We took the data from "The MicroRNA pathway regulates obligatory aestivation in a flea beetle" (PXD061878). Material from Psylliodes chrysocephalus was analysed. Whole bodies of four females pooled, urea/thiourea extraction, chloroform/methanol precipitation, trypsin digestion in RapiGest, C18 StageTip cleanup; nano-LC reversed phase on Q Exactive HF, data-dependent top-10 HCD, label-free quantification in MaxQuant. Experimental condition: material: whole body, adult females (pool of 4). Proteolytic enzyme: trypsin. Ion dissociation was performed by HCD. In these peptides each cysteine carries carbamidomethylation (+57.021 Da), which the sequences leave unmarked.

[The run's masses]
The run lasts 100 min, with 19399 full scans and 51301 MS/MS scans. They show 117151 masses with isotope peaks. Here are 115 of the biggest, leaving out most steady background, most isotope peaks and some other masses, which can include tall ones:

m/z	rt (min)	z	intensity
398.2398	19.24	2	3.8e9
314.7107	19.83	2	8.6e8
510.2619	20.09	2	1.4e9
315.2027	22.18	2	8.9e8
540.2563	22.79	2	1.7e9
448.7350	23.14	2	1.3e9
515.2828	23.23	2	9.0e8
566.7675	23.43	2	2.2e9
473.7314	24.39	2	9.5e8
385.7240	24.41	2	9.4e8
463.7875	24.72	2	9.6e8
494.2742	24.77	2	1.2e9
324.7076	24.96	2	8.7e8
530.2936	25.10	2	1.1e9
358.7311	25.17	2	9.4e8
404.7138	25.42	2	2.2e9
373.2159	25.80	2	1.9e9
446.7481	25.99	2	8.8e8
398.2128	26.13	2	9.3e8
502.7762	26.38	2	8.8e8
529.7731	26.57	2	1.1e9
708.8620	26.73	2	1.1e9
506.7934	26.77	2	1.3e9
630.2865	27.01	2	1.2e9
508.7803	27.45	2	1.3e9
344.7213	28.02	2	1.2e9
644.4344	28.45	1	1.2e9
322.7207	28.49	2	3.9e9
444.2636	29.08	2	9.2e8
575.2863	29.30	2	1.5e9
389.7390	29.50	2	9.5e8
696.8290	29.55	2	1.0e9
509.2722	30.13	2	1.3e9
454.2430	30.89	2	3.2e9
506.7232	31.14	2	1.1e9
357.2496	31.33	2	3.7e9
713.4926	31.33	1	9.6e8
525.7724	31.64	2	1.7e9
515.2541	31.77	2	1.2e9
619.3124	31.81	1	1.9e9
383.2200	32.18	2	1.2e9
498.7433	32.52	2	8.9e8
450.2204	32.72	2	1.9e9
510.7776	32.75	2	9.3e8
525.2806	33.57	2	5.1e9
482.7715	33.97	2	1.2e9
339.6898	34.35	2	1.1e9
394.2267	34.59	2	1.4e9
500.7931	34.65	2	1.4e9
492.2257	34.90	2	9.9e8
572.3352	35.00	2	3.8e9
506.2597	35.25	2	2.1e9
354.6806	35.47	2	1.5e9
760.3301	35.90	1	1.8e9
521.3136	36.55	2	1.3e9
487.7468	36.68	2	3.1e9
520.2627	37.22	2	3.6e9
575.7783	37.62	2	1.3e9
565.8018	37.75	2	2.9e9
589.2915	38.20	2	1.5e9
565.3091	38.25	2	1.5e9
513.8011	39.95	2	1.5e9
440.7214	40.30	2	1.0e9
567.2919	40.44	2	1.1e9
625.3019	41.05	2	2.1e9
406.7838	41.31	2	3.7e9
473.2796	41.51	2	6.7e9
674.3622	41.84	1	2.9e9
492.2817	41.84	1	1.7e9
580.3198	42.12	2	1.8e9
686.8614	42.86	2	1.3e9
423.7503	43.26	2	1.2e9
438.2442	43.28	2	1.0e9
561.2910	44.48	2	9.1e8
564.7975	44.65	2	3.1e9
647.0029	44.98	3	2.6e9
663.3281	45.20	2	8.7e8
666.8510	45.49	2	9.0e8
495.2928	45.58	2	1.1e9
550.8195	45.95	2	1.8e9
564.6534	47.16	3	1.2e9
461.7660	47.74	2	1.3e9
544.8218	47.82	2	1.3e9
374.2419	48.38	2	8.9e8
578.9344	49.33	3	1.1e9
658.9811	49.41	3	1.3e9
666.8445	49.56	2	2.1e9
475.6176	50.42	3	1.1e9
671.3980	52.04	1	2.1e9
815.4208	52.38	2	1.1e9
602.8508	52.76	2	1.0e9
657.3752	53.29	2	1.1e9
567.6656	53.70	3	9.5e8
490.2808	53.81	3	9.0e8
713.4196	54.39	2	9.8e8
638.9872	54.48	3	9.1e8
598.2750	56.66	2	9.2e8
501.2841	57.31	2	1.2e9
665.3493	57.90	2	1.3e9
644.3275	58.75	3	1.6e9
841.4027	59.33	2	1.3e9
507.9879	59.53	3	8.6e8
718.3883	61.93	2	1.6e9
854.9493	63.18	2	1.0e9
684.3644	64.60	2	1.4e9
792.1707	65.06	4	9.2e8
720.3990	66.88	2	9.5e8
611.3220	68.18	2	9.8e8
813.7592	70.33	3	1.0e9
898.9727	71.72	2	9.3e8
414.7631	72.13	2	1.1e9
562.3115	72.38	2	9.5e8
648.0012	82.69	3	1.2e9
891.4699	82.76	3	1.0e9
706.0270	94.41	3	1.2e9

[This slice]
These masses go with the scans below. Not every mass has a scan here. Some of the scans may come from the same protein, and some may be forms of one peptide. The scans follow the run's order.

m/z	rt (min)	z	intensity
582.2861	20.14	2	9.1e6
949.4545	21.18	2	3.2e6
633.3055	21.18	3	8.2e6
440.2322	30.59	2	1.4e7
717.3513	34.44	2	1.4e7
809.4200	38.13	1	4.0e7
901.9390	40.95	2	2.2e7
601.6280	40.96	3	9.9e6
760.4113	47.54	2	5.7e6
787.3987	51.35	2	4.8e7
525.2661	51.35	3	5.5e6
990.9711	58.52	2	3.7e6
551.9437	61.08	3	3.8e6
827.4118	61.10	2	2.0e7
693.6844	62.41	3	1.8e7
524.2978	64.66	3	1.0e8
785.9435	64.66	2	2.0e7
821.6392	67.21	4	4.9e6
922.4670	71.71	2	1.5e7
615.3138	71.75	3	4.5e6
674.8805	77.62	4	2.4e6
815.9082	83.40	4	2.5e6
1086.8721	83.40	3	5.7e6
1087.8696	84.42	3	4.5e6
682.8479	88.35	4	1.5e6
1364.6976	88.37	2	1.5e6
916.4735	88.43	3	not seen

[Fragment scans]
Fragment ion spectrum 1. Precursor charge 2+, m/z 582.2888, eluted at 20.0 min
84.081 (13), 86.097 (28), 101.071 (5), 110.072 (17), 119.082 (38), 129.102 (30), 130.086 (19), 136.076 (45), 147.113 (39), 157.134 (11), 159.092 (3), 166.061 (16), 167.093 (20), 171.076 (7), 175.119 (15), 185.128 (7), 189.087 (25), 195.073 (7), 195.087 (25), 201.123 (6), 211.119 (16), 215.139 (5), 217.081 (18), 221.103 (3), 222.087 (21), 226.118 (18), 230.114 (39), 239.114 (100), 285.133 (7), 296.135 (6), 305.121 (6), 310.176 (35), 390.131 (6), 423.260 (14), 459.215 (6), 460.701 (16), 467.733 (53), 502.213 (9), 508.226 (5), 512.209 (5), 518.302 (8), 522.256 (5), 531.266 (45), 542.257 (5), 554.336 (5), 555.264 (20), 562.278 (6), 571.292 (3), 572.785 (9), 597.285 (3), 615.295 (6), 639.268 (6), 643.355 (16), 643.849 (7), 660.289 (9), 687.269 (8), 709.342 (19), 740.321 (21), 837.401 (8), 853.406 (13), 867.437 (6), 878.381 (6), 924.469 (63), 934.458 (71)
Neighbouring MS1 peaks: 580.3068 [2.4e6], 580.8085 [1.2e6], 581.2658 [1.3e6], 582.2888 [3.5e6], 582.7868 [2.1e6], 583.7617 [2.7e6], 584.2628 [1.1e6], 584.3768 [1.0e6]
Possible sequences: {"TQPQFQQMR": 0.90}
From: UV excision repair protein RAD23 (PSYICH_LOCUS12371, A0A9P0D8S6)
Peak annotations:
- 101.07: immonium Q
- 175.12: y1
- 230.11: b2
- 459.22: y7-NH3(2+)
- 467.73: y7(2+)
- 562.28: y4
- 709.34: y5
- 837.40: y6
- 934.46: y7

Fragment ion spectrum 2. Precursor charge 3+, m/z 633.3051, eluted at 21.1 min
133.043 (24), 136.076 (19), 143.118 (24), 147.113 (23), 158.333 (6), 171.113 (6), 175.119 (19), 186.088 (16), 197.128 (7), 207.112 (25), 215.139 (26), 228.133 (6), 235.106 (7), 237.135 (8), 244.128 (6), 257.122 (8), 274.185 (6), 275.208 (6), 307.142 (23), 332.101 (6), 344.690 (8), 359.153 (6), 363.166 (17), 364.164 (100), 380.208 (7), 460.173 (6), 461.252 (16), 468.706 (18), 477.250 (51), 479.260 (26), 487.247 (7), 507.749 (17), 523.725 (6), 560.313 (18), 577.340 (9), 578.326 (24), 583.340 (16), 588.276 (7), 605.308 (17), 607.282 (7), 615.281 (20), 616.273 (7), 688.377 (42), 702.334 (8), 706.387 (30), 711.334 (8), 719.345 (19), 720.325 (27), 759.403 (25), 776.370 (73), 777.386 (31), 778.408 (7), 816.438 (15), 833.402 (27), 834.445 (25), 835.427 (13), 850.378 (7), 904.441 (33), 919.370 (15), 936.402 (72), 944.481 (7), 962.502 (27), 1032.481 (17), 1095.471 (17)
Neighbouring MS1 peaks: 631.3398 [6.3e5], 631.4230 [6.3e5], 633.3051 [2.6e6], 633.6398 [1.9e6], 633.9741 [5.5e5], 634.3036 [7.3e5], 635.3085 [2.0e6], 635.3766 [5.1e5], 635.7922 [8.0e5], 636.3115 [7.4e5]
Possible sequences: {"EIVHVQAGQCGNQIGCK": 0.99}
From: Tubulin beta chain (PSYICH_LOCUS1766, A0A9P0CFZ7)
Peak annotations:
- 133.04: immonium C(cam)
- 143.12: internal-IG-CO
- 147.11: y1
- 171.11: internal-IG
- 186.09: internal-GQ
- 215.14: a2
- 228.13: internal-VQ
- 237.14: internal-VH
- 257.12: internal-QAG
- 307.14: y2
- 332.10: internal-CGN
- 344.69: b6-H2O(2+)
- 364.16: y3
- 380.21: b7-H2O(2+)
- 461.25: b4-H2O
- 468.71: y8(2+)
- 477.25: y4
- 479.26: b4
- 560.31: b5-H2O
- 578.33: b5
- 588.28: y5-NH3
- 605.31: y5
- 688.38: b6-H2O
- 706.39: b6
- 711.33: b13(2+)
- 719.35: y6
- 776.37: y7
- 816.44: b8-H2O
- 834.45: b8
- 919.37: y8-NH3
- 936.40: y8
- 962.50: b9

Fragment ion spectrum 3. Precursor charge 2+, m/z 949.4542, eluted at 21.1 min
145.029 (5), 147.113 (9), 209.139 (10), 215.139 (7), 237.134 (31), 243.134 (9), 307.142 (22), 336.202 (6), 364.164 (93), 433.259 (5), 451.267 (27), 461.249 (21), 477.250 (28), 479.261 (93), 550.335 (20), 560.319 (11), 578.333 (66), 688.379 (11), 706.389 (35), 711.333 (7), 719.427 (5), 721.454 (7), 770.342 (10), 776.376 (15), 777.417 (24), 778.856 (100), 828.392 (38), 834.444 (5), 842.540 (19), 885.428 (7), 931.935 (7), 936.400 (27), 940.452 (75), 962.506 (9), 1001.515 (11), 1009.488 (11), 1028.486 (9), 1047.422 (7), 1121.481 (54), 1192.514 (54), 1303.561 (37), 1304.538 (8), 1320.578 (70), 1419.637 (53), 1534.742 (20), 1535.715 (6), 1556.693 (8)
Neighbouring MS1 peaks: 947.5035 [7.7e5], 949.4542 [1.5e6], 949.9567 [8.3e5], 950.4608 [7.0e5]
Same neutral mass as scan 2, in a different charge state and at about the same time. The peaks in common include that scan's b9, b13(2+), y1, y2, y3, y4, y7 and y8.
Possible sequences: {"EIVHVQAGQCGNQIGCK": 0.99}
From: Tubulin beta chain (PSYICH_LOCUS1766, A0A9P0CFZ7)
Peak annotations:
- 147.11: y1
- 209.14: internal-VH-CO
- 215.14: a2
- 237.13: internal-VH
- 243.13: b2
- 307.14: y2
- 336.20: internal-VHV
- 364.16: y3
- 451.27: a4
- 461.25: b4-H2O
- 477.25: y4
- 479.26: b4
- 550.34: a5
- 560.32: b5-H2O
- 578.33: b5
- 688.38: b6-H2O
- 706.39: b6
- 711.33: b13(2+)
- 770.34: y14-NH3(2+)
- 776.38: y7
- 777.42: b7
- 778.86: y14(2+)
- 828.39: y15(2+)
- 834.44: b8
- 936.40: y8
- 940.45: prec-H2O(2+)
- 962.51: b9
- 1047.42: y9-NH3
- 1121.48: y10
- 1192.51: y11
- 1303.56: y12-NH3
- 1320.58: y12
- 1419.64: y13
- 1534.74: b14
- 1556.69: y14

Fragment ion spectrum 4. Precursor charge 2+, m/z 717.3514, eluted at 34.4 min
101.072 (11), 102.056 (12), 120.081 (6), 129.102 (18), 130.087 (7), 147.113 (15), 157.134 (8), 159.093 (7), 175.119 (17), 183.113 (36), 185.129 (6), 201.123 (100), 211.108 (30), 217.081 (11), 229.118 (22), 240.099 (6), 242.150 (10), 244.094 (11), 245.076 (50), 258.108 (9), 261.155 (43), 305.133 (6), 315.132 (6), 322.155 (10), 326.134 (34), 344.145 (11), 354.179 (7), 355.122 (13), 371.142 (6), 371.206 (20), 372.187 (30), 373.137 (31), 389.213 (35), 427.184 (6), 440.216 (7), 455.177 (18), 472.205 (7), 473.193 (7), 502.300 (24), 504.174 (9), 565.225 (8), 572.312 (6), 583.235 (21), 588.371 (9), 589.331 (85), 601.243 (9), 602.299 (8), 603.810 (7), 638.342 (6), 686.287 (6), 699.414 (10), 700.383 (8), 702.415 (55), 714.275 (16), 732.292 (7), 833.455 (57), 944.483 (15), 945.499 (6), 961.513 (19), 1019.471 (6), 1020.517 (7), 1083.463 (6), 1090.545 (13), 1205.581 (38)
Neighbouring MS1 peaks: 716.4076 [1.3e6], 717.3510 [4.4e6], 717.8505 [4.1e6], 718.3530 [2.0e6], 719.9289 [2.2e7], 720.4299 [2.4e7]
Possible sequences: {"EVDEQMLSIQNK": 0.99}
From: Tubulin beta chain (PSYICH_LOCUS1766, A0A9P0CFZ7)
Peak annotations:
- 101.07: immonium Q
- 102.06: a1
- 129.10: y1-H2O
- 130.09: y1-NH3
- 147.11: y1
- 201.12: a2
- 211.11: b2-H2O
- 217.08: internal-DE-CO
- 229.12: b2
- 240.10: internal-EQ-H2O
- 242.15: internal-IQ
- 245.08: internal-DE
- 258.11: internal-EQ
- 261.16: y2
- 326.13: b3-H2O
- 344.15: b3
- 355.12: internal-DEQ-H2O
- 371.21: y3-H2O
- 372.19: y3-NH3
- 373.14: internal-DEQ
- 389.21: y3
- 455.18: b4-H2O
- 472.21: internal-VDEQ
- 473.19: b4
- 502.30: y4
- 504.17: internal-DEQM
- 583.24: b5-H2O
- 589.33: y5
- 601.24: b5
- 702.42: y6
- 714.28: b6-H2O
- 732.29: b6
- 833.46: y7
- 944.48: y8-NH3
- 961.51: y8
- 1090.55: y9
- 1205.58: y10

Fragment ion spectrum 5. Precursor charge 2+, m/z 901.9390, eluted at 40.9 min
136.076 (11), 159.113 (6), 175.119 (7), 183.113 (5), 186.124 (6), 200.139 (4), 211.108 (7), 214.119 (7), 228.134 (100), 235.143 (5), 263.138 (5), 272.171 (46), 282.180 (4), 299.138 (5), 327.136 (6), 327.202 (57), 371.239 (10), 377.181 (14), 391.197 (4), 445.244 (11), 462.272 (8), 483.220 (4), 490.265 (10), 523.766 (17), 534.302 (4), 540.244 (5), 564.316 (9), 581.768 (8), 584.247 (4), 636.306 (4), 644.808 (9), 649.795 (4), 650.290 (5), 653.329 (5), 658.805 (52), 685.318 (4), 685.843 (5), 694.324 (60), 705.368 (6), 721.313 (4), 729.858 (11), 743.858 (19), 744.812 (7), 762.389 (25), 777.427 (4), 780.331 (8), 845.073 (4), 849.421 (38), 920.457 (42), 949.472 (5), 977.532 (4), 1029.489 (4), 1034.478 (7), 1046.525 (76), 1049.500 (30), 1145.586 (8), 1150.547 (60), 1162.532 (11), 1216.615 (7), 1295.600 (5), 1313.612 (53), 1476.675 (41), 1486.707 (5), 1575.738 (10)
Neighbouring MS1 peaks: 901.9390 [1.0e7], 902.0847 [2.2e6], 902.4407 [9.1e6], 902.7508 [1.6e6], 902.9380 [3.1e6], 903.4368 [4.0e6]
Possible sequences: {"INVYYTEASGGNYVPR": 0.99}
From: Tubulin beta chain (PSYICH_LOCUS1766, A0A9P0CFZ7)
Peak annotations:
- 136.08: immonium Y
- 175.12: y1
- 186.12: internal-NV-CO
- 200.14: a2
- 211.11: b2-NH3
- 214.12: internal-NV
- 228.13: b2
- 235.14: internal-VY-CO
- 263.14: internal-VY
- 272.17: y2
- 299.14: internal-YY-CO
- 327.14: internal-YY
- 327.20: b3
- 371.24: y3
- 377.18: internal-NVY
- 462.27: a4
- 490.27: b4
- 534.30: y4
- 540.24: internal-NVYY
- 636.31: b5-NH3
- 653.33: b5
- 705.37: y6
- 762.39: y7
- 849.42: y8
- 920.46: y9
- 1049.50: y10
- 1150.55: y11
- 1295.60: y12-H2O
- 1313.61: y12
- 1476.68: y13
- 1575.74: y14

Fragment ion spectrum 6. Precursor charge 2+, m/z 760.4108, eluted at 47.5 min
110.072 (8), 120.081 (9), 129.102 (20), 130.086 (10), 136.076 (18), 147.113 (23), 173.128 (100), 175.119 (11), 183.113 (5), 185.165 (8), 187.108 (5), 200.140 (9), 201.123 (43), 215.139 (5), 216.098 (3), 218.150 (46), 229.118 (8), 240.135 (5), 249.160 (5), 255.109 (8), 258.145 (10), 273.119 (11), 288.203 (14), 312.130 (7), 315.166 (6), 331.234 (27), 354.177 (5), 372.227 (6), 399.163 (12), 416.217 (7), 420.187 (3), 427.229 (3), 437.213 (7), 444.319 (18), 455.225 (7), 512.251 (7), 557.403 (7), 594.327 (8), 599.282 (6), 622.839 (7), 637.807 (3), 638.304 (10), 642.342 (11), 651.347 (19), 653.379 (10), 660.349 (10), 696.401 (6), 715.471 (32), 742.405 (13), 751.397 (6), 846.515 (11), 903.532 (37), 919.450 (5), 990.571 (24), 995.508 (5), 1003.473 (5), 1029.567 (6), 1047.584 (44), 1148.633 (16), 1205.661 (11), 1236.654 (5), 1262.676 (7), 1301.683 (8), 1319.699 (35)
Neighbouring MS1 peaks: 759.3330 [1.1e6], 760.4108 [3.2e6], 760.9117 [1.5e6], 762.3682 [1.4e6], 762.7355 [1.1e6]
Possible sequences: {"SLGGGTGSGMGTLLIAK": 0.99}
From: Tubulin beta chain (PSYICH_LOCUS1766, A0A9P0CFZ7)
Peak annotations:
- 129.10: y1-H2O
- 130.09: y1-NH3
- 147.11: y1
- 173.13: a2
- 183.11: b2-H2O
- 200.14: y2-H2O
- 201.12: b2
- 215.14: internal-TL
- 216.10: internal-GGT
- 218.15: y2
- 240.14: b3-H2O
- 258.15: b3
- 273.12: internal-GGGT
- 315.17: b4
- 331.23: y3
- 354.18: b5-H2O
- 444.32: y4
- 455.23: b6-H2O
- 512.25: b7-H2O
- 557.40: y5
- 594.33: y13-H2O(2+)
- 599.28: b8-H2O
- 622.84: y14-H2O(2+)
- 651.35: y15-H2O(2+)
- 660.35: y15(2+)
- 715.47: y7
- 846.52: y8
- 903.53: y9
- 990.57: y10
- 1029.57: y11-H2O
- 1047.58: y11
- 1148.63: y12
- 1205.66: y13
- 1262.68: y14
- 1301.68: y15-H2O
- 1319.70: y15

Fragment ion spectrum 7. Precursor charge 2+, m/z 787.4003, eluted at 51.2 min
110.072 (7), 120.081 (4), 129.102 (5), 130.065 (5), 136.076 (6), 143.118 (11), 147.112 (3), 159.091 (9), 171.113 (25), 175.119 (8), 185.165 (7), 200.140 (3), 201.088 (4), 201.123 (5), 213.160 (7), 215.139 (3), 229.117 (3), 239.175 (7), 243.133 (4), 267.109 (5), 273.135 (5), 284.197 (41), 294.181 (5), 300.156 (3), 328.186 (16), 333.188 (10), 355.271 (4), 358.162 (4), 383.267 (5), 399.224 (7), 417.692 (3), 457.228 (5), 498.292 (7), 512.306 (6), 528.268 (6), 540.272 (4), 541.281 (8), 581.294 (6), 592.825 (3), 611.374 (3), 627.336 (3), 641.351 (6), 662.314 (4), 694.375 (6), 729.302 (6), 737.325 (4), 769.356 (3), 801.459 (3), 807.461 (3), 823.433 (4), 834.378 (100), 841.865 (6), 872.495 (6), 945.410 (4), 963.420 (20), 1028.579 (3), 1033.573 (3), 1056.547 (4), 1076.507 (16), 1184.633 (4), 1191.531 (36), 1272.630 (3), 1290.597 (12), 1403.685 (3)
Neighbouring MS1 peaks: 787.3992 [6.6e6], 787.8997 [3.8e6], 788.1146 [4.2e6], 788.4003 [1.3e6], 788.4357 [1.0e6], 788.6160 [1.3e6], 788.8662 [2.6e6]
Possible sequences: {"AVLVDLEPGTMDSAR": 0.99}
From: Tubulin beta chain (PSYICH_LOCUS1766, A0A9P0CFZ7)
Peak annotations:
- 143.12: a2
- 171.11: b2
- 175.12: y1
- 185.17: internal-VL-CO
- 201.12: internal-DL-CO
- 213.16: internal-VL
- 215.14: internal-LE-CO
- 229.12: internal-DL
- 243.13: internal-LE
- 284.20: b3
- 328.19: internal-LVD
- 333.19: y3
- 355.27: a4
- 358.16: internal-DLE
- 383.27: b4
- 417.69: y8(2+)
- 457.23: internal-VDLE
- 498.29: b5
- 611.37: b6
- 737.33: y7
- 834.38: y8
- 945.41: y9-H2O
- 963.42: y9
- 1076.51: y10
- 1191.53: y11
- 1290.60: y12
- 1403.69: y13

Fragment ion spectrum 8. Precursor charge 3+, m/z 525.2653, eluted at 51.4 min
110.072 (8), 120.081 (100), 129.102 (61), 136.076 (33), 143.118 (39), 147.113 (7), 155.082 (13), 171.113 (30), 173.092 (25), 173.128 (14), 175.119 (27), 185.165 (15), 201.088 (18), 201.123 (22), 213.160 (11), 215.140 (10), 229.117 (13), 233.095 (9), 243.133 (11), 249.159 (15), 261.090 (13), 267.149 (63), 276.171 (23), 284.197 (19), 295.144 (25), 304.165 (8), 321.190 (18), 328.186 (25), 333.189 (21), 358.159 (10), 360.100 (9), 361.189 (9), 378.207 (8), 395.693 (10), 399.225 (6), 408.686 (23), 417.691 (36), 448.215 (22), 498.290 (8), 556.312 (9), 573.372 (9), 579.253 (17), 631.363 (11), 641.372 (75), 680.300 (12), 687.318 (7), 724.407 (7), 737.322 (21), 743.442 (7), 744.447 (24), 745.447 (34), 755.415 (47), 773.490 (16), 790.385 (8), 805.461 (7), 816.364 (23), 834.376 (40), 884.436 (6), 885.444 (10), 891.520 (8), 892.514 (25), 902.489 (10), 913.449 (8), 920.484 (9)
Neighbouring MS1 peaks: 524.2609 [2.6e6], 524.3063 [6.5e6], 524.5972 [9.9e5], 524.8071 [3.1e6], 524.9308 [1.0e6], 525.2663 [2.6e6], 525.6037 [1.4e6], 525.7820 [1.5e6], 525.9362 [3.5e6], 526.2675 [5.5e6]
The same neutral mass as scan 7, in a different charge state and at about the same time. Recurring here: scan 7's b2, b3, b5, y1, y3, y7, y8 and y8(2+).
Possible sequences: {"AVLVDLEPGTMDSAR": 0.90}
From: Tubulin beta chain (PSYICH_LOCUS1766, A0A9P0CFZ7)
Peak annotations:
- 143.12: a2
- 171.11: b2
- 175.12: y1
- 284.20: b3
- 328.19: internal-LVD
- 333.19: y3
- 358.16: internal-DLE
- 408.69: y8-H2O(2+)
- 417.69: y8(2+)
- 448.22: y4
- 498.29: b5
- 579.25: y5
- 680.30: y6
- 737.32: y7
- 816.36: y8-H2O
- 834.38: y8

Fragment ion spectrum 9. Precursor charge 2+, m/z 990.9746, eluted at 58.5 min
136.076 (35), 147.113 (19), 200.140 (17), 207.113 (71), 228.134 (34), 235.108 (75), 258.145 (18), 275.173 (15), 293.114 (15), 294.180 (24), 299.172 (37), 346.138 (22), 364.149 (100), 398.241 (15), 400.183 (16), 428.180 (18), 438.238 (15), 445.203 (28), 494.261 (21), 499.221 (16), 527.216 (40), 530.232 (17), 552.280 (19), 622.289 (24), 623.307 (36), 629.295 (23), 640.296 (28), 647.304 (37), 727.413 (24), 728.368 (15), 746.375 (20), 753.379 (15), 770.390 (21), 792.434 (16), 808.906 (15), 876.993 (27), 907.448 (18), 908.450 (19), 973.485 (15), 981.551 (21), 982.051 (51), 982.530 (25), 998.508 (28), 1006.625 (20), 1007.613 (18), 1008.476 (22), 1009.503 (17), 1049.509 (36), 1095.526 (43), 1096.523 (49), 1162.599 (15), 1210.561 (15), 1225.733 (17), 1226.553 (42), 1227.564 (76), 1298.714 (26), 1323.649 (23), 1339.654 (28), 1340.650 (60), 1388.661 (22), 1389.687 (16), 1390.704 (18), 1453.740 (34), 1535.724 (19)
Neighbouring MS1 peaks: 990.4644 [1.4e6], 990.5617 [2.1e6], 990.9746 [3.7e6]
Possible sequences: none found

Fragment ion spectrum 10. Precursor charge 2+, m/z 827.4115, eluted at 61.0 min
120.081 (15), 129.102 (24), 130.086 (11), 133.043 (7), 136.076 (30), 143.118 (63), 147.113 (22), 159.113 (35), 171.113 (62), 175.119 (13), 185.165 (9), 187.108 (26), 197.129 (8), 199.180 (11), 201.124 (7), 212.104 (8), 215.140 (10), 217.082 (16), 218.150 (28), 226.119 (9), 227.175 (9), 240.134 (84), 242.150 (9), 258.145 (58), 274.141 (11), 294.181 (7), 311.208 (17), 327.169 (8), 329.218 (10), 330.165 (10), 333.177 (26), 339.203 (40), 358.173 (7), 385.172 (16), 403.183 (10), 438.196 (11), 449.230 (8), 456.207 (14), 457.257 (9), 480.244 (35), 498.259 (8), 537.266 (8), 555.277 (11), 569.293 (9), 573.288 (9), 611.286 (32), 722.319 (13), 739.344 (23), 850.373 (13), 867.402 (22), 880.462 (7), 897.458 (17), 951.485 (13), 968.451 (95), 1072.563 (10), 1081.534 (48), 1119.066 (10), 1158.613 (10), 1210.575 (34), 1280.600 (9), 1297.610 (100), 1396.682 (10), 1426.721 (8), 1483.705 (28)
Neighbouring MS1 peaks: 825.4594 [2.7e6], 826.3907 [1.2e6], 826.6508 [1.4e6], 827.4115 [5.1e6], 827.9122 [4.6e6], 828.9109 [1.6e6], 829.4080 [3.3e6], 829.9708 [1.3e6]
Possible sequences: {"AVSVSEITQQMFDAK": 0.99}
From: Tubulin beta chain (PSYICH_LOCUS1766, A0A9P0CFZ7)
Peak annotations:
- 120.08: immonium F
- 129.10: y1-H2O
- 130.09: y1-NH3
- 143.12: a2
- 147.11: y1
- 159.11: internal-VS-CO
- 171.11: b2
- 187.11: internal-VS
- 197.13: internal-IT-H2O
- 201.12: y2-NH3
- 215.14: internal-IT
- 217.08: internal-SE
- 218.15: y2
- 240.13: b3-H2O
- 258.15: b3
- 274.14: internal-SVS
- 330.17: internal-SEI
- 333.18: y3
- 339.20: b4-H2O
- 358.17: internal-TQQ
- 403.18: internal-SVSE
- 480.24: y4
- 555.28: b6-H2O
- 573.29: b6
- 611.29: y5
- 722.32: y6-NH3
- 739.34: y6
- 850.37: y7-NH3
- 867.40: y7
- 968.45: y8
- 1081.53: y9
- 1210.58: y10
- 1297.61: y11
- 1396.68: y12
- 1483.71: y13

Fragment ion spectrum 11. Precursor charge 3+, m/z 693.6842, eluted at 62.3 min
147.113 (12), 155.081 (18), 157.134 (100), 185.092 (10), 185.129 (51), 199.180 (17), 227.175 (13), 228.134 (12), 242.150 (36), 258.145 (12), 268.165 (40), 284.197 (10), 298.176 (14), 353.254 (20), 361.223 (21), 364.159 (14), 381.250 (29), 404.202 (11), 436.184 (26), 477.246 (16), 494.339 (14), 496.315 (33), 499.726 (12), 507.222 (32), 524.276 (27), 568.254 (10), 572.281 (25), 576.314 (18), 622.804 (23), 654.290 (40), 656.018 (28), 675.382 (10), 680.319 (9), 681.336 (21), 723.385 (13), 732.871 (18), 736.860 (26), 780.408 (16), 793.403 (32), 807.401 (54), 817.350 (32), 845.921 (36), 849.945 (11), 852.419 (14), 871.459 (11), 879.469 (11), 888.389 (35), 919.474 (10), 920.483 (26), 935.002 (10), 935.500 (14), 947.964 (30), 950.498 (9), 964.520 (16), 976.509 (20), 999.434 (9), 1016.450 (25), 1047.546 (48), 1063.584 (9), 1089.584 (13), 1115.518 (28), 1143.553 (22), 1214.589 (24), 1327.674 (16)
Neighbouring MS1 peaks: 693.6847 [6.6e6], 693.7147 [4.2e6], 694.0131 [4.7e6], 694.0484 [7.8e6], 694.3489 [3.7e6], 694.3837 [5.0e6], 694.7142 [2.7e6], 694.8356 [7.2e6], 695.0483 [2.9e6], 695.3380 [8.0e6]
Possible sequences: {"ALGFPEHLVVQAYFACEK": 0.99}
From: UV excision repair protein RAD23 (PSYICH_LOCUS12371, A0A9P0D8S6)
Peak annotations:
- 147.11: y1
- 157.13: a2
- 185.13: b2
- 228.13: internal-VQ
- 242.15: b3
- 258.15: y2-H2O
- 364.16: internal-PEH
- 436.18: y3
- 477.25: internal-PEHL
- 499.73: y8-H2O(2+)
- 507.22: y4
- 576.31: internal-PEHLV
- 654.29: y5
- 675.38: internal-PEHLVV
- 732.87: y12(2+)
- 817.35: y6
- 845.92: y14(2+)
- 888.39: y7
- 947.96: y16(2+)
- 964.52: b9
- 999.43: y8-NH3
- 1016.45: y8
- 1063.58: b10
- 1115.52: y9
- 1214.59: y10
- 1327.67: y11

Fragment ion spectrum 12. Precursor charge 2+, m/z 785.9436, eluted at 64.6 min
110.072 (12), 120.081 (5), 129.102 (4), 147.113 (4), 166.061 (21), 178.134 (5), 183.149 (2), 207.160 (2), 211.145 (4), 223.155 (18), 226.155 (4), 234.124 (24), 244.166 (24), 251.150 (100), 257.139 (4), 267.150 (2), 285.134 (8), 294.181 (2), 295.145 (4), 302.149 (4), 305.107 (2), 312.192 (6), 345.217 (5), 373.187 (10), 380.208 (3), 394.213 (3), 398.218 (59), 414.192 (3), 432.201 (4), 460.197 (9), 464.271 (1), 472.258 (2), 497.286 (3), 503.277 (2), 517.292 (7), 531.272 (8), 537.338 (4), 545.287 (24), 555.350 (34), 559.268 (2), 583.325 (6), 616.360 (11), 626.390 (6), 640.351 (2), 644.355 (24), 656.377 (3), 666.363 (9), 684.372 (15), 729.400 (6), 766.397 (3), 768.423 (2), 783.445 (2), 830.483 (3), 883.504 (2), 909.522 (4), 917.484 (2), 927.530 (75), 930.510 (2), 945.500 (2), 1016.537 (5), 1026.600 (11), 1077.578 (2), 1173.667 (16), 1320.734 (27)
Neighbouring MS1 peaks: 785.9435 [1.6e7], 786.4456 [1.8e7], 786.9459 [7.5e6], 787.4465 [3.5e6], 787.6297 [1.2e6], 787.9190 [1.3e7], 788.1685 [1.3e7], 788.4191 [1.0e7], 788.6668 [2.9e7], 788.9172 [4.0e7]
Possible sequences: {"LHFFVPGFAPLTPK": 0.99}
From: Tubulin beta chain (PSYICH_LOCUS1766, A0A9P0CFZ7)
Peak annotations:
- 110.07: immonium H
- 120.08: immonium F
- 129.10: y1-H2O
- 147.11: y1
- 183.15: internal-PL-CO
- 211.15: internal-PL
- 223.16: a2
- 226.16: y2-H2O
- 244.17: y2
- 251.15: b2
- 257.14: internal-HF-CO
- 267.15: internal-FF-CO
- 285.13: internal-HF
- 294.18: internal-PLT-H2O
- 295.15: internal-FF
- 302.15: internal-PGF
- 312.19: internal-PLT
- 345.22: y3
- 373.19: internal-PGFA
- 380.21: b3-H2O
- 394.21: internal-FFV
- 398.22: b3
- 432.20: internal-HFF
- 464.27: y9(2+)
- 517.29: a4
- 531.27: internal-HFFV
- 537.34: y5-H2O
- 545.29: b4
- 555.35: y5
- 583.33: internal-PGFAPL
- 616.36: a5
- 626.39: y6
- 644.36: b5
- 729.40: y13(2+)
- 830.48: y8
- 909.52: y9-H2O
- 927.53: y9
- 945.50: b8
- 1016.54: b9
- 1026.60: y10
- 1173.67: y11
- 1320.73: y12

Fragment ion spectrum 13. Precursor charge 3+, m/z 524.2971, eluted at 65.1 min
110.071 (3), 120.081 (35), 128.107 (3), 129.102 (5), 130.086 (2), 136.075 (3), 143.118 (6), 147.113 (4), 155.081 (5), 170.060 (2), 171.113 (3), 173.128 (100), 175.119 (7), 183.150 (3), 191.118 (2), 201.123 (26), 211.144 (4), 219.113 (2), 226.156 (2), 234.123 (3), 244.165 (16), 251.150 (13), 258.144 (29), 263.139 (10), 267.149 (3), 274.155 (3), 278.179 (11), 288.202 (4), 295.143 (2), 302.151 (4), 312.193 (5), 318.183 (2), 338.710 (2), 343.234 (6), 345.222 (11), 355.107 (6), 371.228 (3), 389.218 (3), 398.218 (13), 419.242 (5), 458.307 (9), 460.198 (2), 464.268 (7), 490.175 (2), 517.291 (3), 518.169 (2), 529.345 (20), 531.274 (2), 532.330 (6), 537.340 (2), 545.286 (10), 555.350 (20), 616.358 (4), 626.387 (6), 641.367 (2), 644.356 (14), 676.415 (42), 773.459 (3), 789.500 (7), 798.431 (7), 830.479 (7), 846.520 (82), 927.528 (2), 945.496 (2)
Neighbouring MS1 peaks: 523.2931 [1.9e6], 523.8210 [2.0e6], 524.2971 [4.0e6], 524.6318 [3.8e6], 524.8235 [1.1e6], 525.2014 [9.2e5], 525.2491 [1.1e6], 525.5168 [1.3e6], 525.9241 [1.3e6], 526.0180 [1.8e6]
The same neutral mass as scan 12, in a different charge state and at about the same time. The peaks in common include scan 12's b8, y1, y2, y5, y6, y8, y9 and y9(2+).
Possible sequences: {"LHFFVPGFAPLTPK": 0.99}
From: Tubulin beta chain (PSYICH_LOCUS1766, A0A9P0CFZ7)
Peak annotations:
- 110.07: immonium H
- 120.08: immonium F
- 129.10: y1-H2O
- 130.09: y1-NH3
- 147.11: y1
- 226.16: y2-H2O
- 244.17: y2
- 251.15: b2
- 278.18: y5(2+)
- 302.15: internal-PGF
- 312.19: internal-PLT
- 398.22: b3
- 464.27: y9(2+)
- 517.29: a4
- 531.27: internal-HFFV
- 537.34: y5-H2O
- 545.29: b4
- 555.35: y5
- 616.36: a5
- 626.39: y6
- 644.36: b5
- 773.46: y7
- 798.43: b7
- 830.48: y8
- 927.53: y9
- 945.50: b8

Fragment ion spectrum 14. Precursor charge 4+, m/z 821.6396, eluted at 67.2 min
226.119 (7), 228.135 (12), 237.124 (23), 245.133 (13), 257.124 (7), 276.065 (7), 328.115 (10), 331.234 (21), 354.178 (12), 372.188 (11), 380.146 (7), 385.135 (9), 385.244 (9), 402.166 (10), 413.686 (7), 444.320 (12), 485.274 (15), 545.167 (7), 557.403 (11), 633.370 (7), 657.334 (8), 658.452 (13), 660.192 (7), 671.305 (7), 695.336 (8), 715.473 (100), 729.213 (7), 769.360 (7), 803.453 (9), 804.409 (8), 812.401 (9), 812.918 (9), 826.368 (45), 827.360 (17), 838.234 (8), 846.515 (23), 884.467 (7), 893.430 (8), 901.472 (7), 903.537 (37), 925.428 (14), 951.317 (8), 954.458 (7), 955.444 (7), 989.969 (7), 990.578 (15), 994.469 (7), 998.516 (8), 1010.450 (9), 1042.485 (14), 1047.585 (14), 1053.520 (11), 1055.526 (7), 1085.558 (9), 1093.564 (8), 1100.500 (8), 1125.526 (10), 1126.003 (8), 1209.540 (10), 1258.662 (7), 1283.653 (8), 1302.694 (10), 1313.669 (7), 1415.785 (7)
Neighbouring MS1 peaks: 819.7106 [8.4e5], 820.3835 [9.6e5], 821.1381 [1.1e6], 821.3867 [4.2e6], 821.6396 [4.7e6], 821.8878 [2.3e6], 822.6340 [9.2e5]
Possible sequences: {"ESEGCDCLQGFQLTHSLGGGTGSGMGTLLIAK at M+2": 0.90}
From: Tubulin beta chain (PSYICH_LOCUS1766, A0A9P0CFZ7)
Peak annotations:
- 228.14: internal-LGG
- 276.07: internal-CD
- 328.12: b3-H2O
- 331.23: y3
- 385.14: b4-H2O
- 385.24: internal-GTLL
- 444.32: y4
- 545.17: b5-H2O
- 557.40: y5
- 658.45: y6
- 660.19: b6-H2O
- 715.47: y7
- 838.23: b7
- 846.52: y8
- 903.54: y9
- 951.32: b8
- 990.58: y10
- 1047.59: y11
- 1093.56: y23-NH3(2+)
- 1302.69: y15-NH3

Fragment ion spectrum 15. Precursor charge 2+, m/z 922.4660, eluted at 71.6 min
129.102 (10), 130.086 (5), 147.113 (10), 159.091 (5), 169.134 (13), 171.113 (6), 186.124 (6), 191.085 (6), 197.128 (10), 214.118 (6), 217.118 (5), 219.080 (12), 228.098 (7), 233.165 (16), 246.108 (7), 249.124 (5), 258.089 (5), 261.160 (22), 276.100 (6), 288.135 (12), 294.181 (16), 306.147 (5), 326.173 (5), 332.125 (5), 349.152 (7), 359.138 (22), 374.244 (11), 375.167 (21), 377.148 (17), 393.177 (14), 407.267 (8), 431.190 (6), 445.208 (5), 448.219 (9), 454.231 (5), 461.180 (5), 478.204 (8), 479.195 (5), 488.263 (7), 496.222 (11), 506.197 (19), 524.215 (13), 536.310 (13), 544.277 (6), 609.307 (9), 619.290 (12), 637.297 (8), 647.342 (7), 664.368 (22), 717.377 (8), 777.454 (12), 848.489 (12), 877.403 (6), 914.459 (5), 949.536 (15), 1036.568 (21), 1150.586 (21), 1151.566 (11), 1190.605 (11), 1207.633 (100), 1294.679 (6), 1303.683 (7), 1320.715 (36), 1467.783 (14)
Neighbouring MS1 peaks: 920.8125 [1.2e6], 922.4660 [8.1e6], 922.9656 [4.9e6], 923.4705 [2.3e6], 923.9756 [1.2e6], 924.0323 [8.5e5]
Possible sequences: {"MSGTFIGNSTAIQELFK": 0.99}
From: Tubulin beta chain (PSYICH_LOCUS1766, A0A9P0CFZ7)
Peak annotations:
- 129.10: y1-H2O
- 130.09: y1-NH3
- 147.11: y1
- 171.11: internal-IG
- 191.09: a2
- 219.08: b2
- 228.10: internal-SGT-H2O
- 233.17: internal-FI-CO
- 246.11: internal-SGT
- 249.12: internal-TF
- 258.09: b3-H2O
- 261.16: internal-FI
- 276.10: b3
- 288.14: internal-GTF-H2O
- 294.18: y2
- 306.15: internal-GTF
- 349.15: a4
- 359.14: b4-H2O
- 377.15: b4
- 393.18: internal-SGTF
- 407.27: y3
- 496.22: a5
- 524.22: b5
- 536.31: y4
- 609.31: a6
- 619.29: b6-H2O
- 637.30: b6
- 647.34: y5-NH3
- 664.37: y5
- 777.45: y6
- 848.49: y7
- 949.54: y8
- 1036.57: y9
- 1190.61: y11-NH3
- 1207.63: y11
- 1303.68: y12-NH3
- 1320.72: y12
- 1467.78: y13

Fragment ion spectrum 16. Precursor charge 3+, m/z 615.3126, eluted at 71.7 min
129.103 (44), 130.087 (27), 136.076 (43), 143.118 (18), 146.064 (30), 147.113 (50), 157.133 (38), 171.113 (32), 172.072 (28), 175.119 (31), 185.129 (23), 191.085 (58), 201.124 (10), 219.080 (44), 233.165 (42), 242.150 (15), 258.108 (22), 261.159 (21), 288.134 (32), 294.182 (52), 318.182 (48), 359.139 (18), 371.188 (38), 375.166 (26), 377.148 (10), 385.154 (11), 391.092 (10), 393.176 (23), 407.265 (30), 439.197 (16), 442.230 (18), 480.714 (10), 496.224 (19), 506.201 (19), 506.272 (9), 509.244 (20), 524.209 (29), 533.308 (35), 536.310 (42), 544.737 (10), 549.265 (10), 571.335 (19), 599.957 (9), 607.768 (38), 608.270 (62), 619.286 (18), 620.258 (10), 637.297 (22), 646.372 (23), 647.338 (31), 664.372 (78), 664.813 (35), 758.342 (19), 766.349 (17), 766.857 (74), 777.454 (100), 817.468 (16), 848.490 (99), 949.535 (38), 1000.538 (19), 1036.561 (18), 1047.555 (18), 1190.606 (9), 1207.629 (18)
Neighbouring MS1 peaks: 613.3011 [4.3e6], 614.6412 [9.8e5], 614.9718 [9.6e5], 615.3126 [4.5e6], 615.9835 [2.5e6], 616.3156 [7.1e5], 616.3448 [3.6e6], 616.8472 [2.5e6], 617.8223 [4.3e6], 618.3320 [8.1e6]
Same neutral mass as scan 15, at another charge and at about the same time. The peaks in common include scan 15's y3, y4, y5, y6, y7, y8, y9 and y11.
Possible sequences: {"MSGTFIGNSTAIQELFK": 0.99}
From: Tubulin beta chain (PSYICH_LOCUS1766, A0A9P0CFZ7)
Peak annotations:
- 129.10: y1-H2O
- 130.09: y1-NH3
- 143.12: internal-IG-CO
- 147.11: y1
- 157.13: internal-AI-CO
- 171.11: internal-IG
- 172.07: internal-GN
- 185.13: internal-AI
- 191.09: a2
- 219.08: b2
- 233.17: internal-FI-CO
- 242.15: internal-IQ
- 258.11: internal-QE
- 261.16: internal-FI
- 294.18: y2
- 318.18: internal-FIG
- 359.14: b4-H2O
- 377.15: b4
- 393.18: internal-SGTF
- 407.27: y3
- 442.23: internal-AIQE
- 496.22: a5
- 506.20: b5-H2O
- 524.21: b5
- 536.31: y4
- 619.29: b6-H2O
- 637.30: b6
- 647.34: y5-NH3
- 664.37: y5
- 777.45: y6
- 848.49: y7
- 949.54: y8
- 1036.56: y9
- 1190.61: y11-NH3
- 1207.63: y11

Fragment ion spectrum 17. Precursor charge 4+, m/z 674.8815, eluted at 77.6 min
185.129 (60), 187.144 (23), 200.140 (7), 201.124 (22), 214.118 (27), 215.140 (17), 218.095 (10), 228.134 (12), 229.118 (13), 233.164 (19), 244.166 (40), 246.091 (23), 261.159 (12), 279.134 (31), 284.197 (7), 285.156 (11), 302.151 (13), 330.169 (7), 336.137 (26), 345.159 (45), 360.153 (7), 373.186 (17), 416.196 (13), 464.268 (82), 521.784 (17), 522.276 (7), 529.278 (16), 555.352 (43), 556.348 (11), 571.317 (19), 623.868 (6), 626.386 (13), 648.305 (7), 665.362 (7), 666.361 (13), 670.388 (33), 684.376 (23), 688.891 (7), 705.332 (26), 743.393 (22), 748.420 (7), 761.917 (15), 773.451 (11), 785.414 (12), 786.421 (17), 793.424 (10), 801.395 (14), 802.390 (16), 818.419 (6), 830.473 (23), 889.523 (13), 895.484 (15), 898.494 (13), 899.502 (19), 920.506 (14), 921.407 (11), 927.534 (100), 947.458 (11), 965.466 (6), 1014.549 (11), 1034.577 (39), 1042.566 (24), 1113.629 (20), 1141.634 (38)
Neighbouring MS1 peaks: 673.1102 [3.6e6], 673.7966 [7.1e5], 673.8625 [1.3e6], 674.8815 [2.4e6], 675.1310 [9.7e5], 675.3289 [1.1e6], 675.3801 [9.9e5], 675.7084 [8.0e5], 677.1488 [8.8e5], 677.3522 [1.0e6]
Possible sequences: {"LAVNMVPFPRLHFFVPGFAPLTPK at M+1": 0.90}
From: Tubulin beta chain (PSYICH_LOCUS1766, A0A9P0CFZ7)
Peak annotations:
- 185.13: b2
- 244.17: y2
- 284.20: b3
- 285.16: internal-AVN
- 302.15: internal-PGF
- 345.16: internal-VNM
- 373.19: internal-PGFA
- 416.20: internal-AVNM
- 464.27: y9(2+)
- 529.28: b5
- 555.35: y5
- 626.39: y6
- 748.42: internal-PFPRLH
- 761.92: b13(2+)
- 773.45: y7
- 830.47: y8
- 927.53: y9
- 1034.58: y18(2+)

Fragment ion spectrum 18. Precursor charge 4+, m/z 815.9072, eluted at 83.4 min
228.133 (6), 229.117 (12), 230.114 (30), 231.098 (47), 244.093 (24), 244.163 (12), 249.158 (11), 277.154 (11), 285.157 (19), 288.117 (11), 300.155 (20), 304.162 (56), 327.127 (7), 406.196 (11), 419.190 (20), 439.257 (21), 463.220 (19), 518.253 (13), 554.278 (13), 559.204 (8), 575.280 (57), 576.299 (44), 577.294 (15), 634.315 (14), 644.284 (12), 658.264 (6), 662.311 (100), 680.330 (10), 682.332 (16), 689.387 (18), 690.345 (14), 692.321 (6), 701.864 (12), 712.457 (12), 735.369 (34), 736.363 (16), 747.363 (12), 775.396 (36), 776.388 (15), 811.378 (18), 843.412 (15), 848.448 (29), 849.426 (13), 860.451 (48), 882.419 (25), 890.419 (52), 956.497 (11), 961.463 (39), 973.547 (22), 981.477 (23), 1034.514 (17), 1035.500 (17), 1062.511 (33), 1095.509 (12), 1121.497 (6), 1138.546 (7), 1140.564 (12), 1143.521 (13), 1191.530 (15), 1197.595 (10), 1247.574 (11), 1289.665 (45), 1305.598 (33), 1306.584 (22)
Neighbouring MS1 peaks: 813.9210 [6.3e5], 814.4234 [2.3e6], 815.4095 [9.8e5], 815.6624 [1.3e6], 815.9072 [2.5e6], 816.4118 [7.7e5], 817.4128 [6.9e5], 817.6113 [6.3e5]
Possible sequences: {"AVEYLINGIPLLDDQEAVNETADLSGVDER at M+2": 0.90, "AVEYLINGIPLLDDQEAVN[+0.9840]ETADLSGVDER at M+1": 0.05}
From: UV excision repair protein RAD23 (PSYICH_LOCUS12371, A0A9P0D8S6)
Peak annotations under the best match:
- 228.13: internal-IN
- 229.12: internal-VE
- 231.10: internal-ET
- 244.09: internal-DQ
- 249.16: internal-YL-CO
- 277.15: internal-YL
- 285.16: internal-ING
- 288.12: internal-TAD
- 300.16: b3
- 304.16: y2
- 406.20: internal-EYL
- 419.19: y3
- 439.26: internal-PLLD
- 463.22: b4
- 518.25: y4
- 575.28: y5
- 576.30: b5
- 644.28: y12-H2O(2+)
- 662.31: y6
- 689.39: b6
- 775.40: y7
- 843.41: b8-NH3
- 860.45: b8
- 890.42: y8
- 956.50: b9-NH3
- 961.46: y9
- 973.55: b9
- 1062.51: y10
- 1143.52: y21(2+)
- 1191.53: y11
- 1305.60: y12

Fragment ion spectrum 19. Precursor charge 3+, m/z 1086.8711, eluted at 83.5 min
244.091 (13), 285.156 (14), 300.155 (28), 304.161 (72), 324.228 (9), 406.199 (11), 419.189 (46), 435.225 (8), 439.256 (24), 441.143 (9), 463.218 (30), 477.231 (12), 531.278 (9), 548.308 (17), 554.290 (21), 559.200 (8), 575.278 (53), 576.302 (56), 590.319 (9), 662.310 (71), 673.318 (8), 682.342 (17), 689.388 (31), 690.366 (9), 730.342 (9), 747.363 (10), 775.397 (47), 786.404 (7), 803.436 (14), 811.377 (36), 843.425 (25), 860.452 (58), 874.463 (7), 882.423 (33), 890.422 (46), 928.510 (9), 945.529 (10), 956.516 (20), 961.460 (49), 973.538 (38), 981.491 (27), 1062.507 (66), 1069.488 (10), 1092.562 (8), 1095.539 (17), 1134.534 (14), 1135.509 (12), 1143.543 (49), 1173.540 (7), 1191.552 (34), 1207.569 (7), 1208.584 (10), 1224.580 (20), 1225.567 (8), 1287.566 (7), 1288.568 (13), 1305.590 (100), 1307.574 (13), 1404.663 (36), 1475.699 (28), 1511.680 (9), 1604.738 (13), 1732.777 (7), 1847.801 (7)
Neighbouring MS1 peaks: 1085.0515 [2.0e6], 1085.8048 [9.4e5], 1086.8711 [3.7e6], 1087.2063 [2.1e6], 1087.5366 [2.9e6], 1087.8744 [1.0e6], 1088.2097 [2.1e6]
Possible sequences: {"AVEYLINGIPLLDDQEAVNETADLSGVDER": 0.99}
From: UV excision repair protein RAD23 (PSYICH_LOCUS12371, A0A9P0D8S6)
Peak annotations:
- 244.09: internal-DQ
- 285.16: internal-ING
- 300.16: b3
- 304.16: y2
- 324.23: internal-IPL
- 406.20: internal-EYL
- 419.19: y3
- 435.23: a4
- 439.26: internal-PLLD
- 463.22: b4
- 548.31: a5
- 575.28: y5
- 576.30: b5
- 662.31: y6
- 682.34: internal-PLLDDQ
- 689.39: b6
- 775.40: y7
- 786.40: b7-NH3
- 803.44: b7
- 843.43: b8-NH3
- 860.45: b8
- 890.42: y8
- 956.52: b9-NH3
- 961.46: y9
- 973.54: b9
- 1062.51: y10
- 1134.53: y21-H2O(2+)
- 1143.54: y21(2+)
- 1173.54: y11-H2O
- 1191.55: y11
- 1288.57: y12-NH3
- 1305.59: y12
- 1404.66: y13
- 1475.70: y14
- 1604.74: y15

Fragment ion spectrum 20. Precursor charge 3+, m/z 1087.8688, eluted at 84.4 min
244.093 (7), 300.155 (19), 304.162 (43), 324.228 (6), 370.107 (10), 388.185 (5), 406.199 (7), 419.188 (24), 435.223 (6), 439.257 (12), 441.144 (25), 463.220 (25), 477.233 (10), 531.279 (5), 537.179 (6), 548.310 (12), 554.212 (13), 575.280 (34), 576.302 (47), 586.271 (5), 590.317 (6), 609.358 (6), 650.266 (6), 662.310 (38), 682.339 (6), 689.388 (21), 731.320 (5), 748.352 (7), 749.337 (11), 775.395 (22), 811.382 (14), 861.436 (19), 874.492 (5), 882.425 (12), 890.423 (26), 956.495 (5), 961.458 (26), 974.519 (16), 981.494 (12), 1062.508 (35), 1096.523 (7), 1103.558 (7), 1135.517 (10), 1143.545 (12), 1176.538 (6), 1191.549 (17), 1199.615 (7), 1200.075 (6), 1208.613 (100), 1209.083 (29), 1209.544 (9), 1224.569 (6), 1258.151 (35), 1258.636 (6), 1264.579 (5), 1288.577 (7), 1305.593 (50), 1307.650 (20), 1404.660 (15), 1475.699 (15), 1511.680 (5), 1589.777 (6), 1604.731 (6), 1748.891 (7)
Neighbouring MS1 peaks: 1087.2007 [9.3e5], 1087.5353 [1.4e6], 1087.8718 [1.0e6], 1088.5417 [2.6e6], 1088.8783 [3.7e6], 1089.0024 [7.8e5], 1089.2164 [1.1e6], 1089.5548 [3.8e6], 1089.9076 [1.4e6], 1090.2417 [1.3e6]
Possible sequences: {"AVEYLIN[+0.9840]GIPLLDDQEAVNETADLSGVDER at M+2": 0.90}
From: UV excision repair protein RAD23 (PSYICH_LOCUS12371, A0A9P0D8S6)
Peak annotations:
- 244.09: internal-DQ
- 300.16: b3
- 304.16: y2
- 324.23: internal-IPL
- 388.19: internal-EYL-H2O
- 406.20: internal-EYL
- 419.19: y3
- 435.22: a4
- 439.26: internal-PLLD
- 463.22: b4
- 548.31: a5
- 575.28: y5
- 576.30: b5
- 662.31: y6
- 682.34: internal-PLLDDQ
- 689.39: b6
- 775.40: y7
- 861.44: b8
- 890.42: y8
- 961.46: y9
- 974.52: b9
- 1062.51: y10
- 1143.55: y21(2+)
- 1191.55: y11
- 1200.08: y22(2+)
- 1288.58: y12-NH3
- 1305.59: y12
- 1404.66: y13
- 1475.70: y14
- 1604.73: y15

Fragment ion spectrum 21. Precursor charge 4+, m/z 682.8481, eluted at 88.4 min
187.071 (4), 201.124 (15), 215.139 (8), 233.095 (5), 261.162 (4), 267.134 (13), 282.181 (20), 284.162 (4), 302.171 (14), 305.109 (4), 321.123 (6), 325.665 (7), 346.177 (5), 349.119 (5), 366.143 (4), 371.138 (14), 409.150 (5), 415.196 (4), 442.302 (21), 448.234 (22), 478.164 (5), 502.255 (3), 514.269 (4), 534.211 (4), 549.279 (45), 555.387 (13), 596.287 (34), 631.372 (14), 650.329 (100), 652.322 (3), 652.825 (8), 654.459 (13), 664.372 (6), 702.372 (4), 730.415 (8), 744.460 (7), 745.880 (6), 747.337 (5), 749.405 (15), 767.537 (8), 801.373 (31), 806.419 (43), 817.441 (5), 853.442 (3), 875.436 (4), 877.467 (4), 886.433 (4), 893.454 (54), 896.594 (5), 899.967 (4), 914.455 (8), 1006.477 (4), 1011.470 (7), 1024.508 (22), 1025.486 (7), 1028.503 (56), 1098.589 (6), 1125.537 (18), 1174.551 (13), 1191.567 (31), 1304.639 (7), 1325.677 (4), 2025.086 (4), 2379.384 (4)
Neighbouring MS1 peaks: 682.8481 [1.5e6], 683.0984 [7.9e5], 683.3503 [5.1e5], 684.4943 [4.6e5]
Possible sequences: {"IPAPSYGDLNYLVSLTMSGVTTCLR": 0.99}
From: Tubulin beta chain (PSYICH_LOCUS1766, A0A9P0CFZ7)
Peak annotations:
- 201.12: internal-SL
- 215.14: internal-LT
- 233.10: internal-TM
- 282.18: b3
- 284.16: internal-SLT-H2O
- 302.17: internal-SLT
- 325.67: y5(2+)
- 346.18: internal-LTM
- 448.23: y3
- 549.28: y4
- 650.33: y5
- 749.41: y6
- 801.37: b8
- 806.42: y7
- 875.44: y8-H2O
- 893.45: y8
- 914.46: b9
- 1006.48: y9-H2O
- 1011.47: b10-NH3
- 1024.51: y9
- 1028.50: b10
- 1125.54: y10
- 1174.55: b11-NH3
- 1191.57: b11
- 1304.64: b12
- 1325.68: y12

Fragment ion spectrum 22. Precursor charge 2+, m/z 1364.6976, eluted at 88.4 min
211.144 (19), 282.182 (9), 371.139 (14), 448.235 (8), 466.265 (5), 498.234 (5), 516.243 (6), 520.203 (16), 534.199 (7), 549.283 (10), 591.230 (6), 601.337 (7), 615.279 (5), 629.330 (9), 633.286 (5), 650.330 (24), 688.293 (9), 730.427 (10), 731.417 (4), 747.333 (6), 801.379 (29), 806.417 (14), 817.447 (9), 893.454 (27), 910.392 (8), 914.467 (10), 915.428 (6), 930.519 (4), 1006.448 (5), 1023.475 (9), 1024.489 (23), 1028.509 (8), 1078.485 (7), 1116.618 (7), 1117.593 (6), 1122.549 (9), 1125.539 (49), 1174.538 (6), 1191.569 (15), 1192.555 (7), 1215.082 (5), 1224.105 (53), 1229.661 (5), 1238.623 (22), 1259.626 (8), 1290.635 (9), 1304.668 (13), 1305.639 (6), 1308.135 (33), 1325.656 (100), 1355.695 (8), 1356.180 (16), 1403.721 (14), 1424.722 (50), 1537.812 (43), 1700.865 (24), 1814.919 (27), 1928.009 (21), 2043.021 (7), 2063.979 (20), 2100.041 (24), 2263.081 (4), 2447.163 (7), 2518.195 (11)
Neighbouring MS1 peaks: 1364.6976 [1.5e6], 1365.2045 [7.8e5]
The same neutral mass as scan 21, at another charge and at about the same time. Recurring here: scan 21's y3, y4, y5, y7, y8, y9, y10 and y12.
Possible sequences: {"IPAPSYGDLNYLVSLTMSGVTTCLR": 0.90}
From: Tubulin beta chain (PSYICH_LOCUS1766, A0A9P0CFZ7)
Peak annotations:
- 211.14: b2
- 282.18: b3
- 448.24: y3
- 466.27: b5
- 516.24: internal-PAPSY
- 520.20: internal-PSYGD
- 549.28: y4
- 601.34: a6
- 629.33: b6
- 633.29: internal-PSYGDL
- 650.33: y5
- 801.38: b8
- 806.42: y7
- 893.45: y8
- 914.47: b9
- 1024.49: y9
- 1028.51: b10
- 1125.54: y10
- 1174.54: b11-NH3
- 1191.57: b11
- 1215.08: y22-H2O(2+)
- 1224.11: y22(2+)
- 1238.62: y11
- 1259.63: y23(2+)
- 1304.67: b12
- 1308.14: y24(2+)
- 1325.66: y12
- 1355.70: prec-H2O(2+)
- 1356.18: prec-NH3(2+)
- 1403.72: b13
- 1424.72: y13
- 1537.81: y14
- 1700.87: y15
- 1814.92: y16
- 1928.01: y17
- 2043.02: y18
- 2100.04: y19
- 2263.08: y20
- 2447.16: y22
- 2518.20: y23

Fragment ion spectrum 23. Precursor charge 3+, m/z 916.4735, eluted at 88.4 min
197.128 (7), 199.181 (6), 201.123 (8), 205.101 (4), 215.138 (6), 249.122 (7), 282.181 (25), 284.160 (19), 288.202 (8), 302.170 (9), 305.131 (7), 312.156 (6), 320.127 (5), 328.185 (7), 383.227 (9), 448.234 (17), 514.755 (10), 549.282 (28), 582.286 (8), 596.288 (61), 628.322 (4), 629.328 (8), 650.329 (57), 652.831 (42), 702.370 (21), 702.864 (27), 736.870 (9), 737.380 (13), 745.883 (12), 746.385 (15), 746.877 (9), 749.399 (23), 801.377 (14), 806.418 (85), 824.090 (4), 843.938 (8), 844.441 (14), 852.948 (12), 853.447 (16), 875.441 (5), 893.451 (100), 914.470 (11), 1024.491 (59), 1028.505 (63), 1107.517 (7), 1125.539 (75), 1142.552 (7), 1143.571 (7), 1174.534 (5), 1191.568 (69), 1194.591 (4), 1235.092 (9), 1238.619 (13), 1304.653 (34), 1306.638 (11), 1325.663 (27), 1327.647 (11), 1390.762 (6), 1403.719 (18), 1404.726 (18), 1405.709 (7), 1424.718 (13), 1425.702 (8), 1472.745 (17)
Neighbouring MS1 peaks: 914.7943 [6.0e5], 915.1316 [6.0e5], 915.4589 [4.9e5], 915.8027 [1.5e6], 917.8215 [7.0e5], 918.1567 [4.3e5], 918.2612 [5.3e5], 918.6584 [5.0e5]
Possible sequences: {"IPAPSYGDLNYLVSLTM[+15.9949]SGVTTCLR at M+3": 0.80, "PIAPSYGDLNYLVSLTM[+15.9949]SGVTTCLR at M+3": 0.10}
From: Tubulin beta chain (PSYICH_LOCUS1766, A0A9P0CFZ7), if the peptide is right
Peak annotations under the best match:
- 197.13: internal-LT-H2O
- 201.12: internal-SL
- 215.14: internal-LT
- 282.18: b3
- 284.16: internal-SLT-H2O
- 288.20: y2
- 302.17: internal-SLT
- 448.23: y3
- 549.28: y4
- 629.33: b6
- 650.33: y5
- 749.40: y6
- 801.38: b8
- 806.42: y7
- 875.44: y8-H2O
- 893.45: y8
- 914.47: b9
- 1028.51: b10
- 1174.53: b11-NH3
- 1191.57: b11
- 1304.65: b12
- 1403.72: b13
- 1404.73: b13 isotope
- 1472.75: b14-H2O

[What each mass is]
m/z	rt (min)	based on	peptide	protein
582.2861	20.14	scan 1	TQPQFQQMR	UV excision repair protein RAD23 (A0A9P0D8S6)
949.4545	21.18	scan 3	EIVHVQAGQCGNQIGCK	Tubulin beta chain (A0A9P0CFZ7)
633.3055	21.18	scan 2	EIVHVQAGQCGNQIGCK	Tubulin beta chain (A0A9P0CFZ7)
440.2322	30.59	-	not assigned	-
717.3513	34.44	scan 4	EVDEQMLSIQNK	Tubulin beta chain (A0A9P0CFZ7)
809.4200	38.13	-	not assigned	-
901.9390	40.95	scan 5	INVYYTEASGGNYVPR	Tubulin beta chain (A0A9P0CFZ7)
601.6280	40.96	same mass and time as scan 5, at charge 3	INVYYTEASGGNYVPR	Tubulin beta chain (A0A9P0CFZ7)
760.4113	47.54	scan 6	SLGGGTGSGMGTLLIAK	Tubulin beta chain (A0A9P0CFZ7)
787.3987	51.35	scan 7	AVLVDLEPGTMDSAR	Tubulin beta chain (A0A9P0CFZ7)
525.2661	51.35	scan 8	AVLVDLEPGTMDSAR	Tubulin beta chain (A0A9P0CFZ7)
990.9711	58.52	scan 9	not assigned	-
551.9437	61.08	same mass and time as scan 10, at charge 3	AVSVSEITQQMFDAK	Tubulin beta chain (A0A9P0CFZ7)
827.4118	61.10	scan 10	AVSVSEITQQMFDAK	Tubulin beta chain (A0A9P0CFZ7)
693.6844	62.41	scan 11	ALGFPEHLVVQAYFACEK	UV excision repair protein RAD23 (A0A9P0D8S6)
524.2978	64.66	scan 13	LHFFVPGFAPLTPK	Tubulin beta chain (A0A9P0CFZ7)
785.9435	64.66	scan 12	LHFFVPGFAPLTPK	Tubulin beta chain (A0A9P0CFZ7)
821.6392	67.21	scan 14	ESEGCDCLQGFQLTHSLGGGTGSGMGTLLIAK at M+2	Tubulin beta chain (A0A9P0CFZ7)
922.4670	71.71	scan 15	MSGTFIGNSTAIQELFK	Tubulin beta chain (A0A9P0CFZ7)
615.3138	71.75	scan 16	MSGTFIGNSTAIQELFK	Tubulin beta chain (A0A9P0CFZ7)
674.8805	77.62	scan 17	LAVNMVPFPRLHFFVPGFAPLTPK at M+1	Tubulin beta chain (A0A9P0CFZ7)
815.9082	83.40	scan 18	AVEYLINGIPLLDDQEAVNETADLSGVDER at M+2	UV excision repair protein RAD23 (A0A9P0D8S6)
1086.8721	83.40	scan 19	AVEYLINGIPLLDDQEAVNETADLSGVDER	UV excision repair protein RAD23 (A0A9P0D8S6)
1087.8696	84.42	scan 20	AVEYLIN[+0.9840]GIPLLDDQEAVNETADLSGVDER at M+2	UV excision repair protein RAD23 (A0A9P0D8S6)
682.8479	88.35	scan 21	IPAPSYGDLNYLVSLTMSGVTTCLR	Tubulin beta chain (A0A9P0CFZ7)
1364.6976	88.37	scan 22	IPAPSYGDLNYLVSLTMSGVTTCLR	Tubulin beta chain (A0A9P0CFZ7)
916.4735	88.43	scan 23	IPAPSYGDLNYLVSLTM[+15.9949]SGVTTCLR at M+3 (uncertain)	Tubulin beta chain (A0A9P0CFZ7), if the peptide is right

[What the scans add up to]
- Scans 1, 11, 18, 19 and 20: 3 peptides of UV excision repair protein RAD23 (PSYICH_LOCUS12371, A0A9P0D8S6). These scans cover residues 175-204, 217-225 and 315-332 of its 348 residues.
- Scans 2, 3, 4, 5, 6, 7, 8, 10, 12, 13, 14, 15, 16, 17, 21 and 22: 11 peptides of Tubulin beta chain (PSYICH_LOCUS1766, A0A9P0CFZ7). These scans cover residues 3-19, 47-77, 123-154, 217-241, 253-276, 283-297, 325-336 and 363-379 of its 449 residues. Scan 23 may belong here too.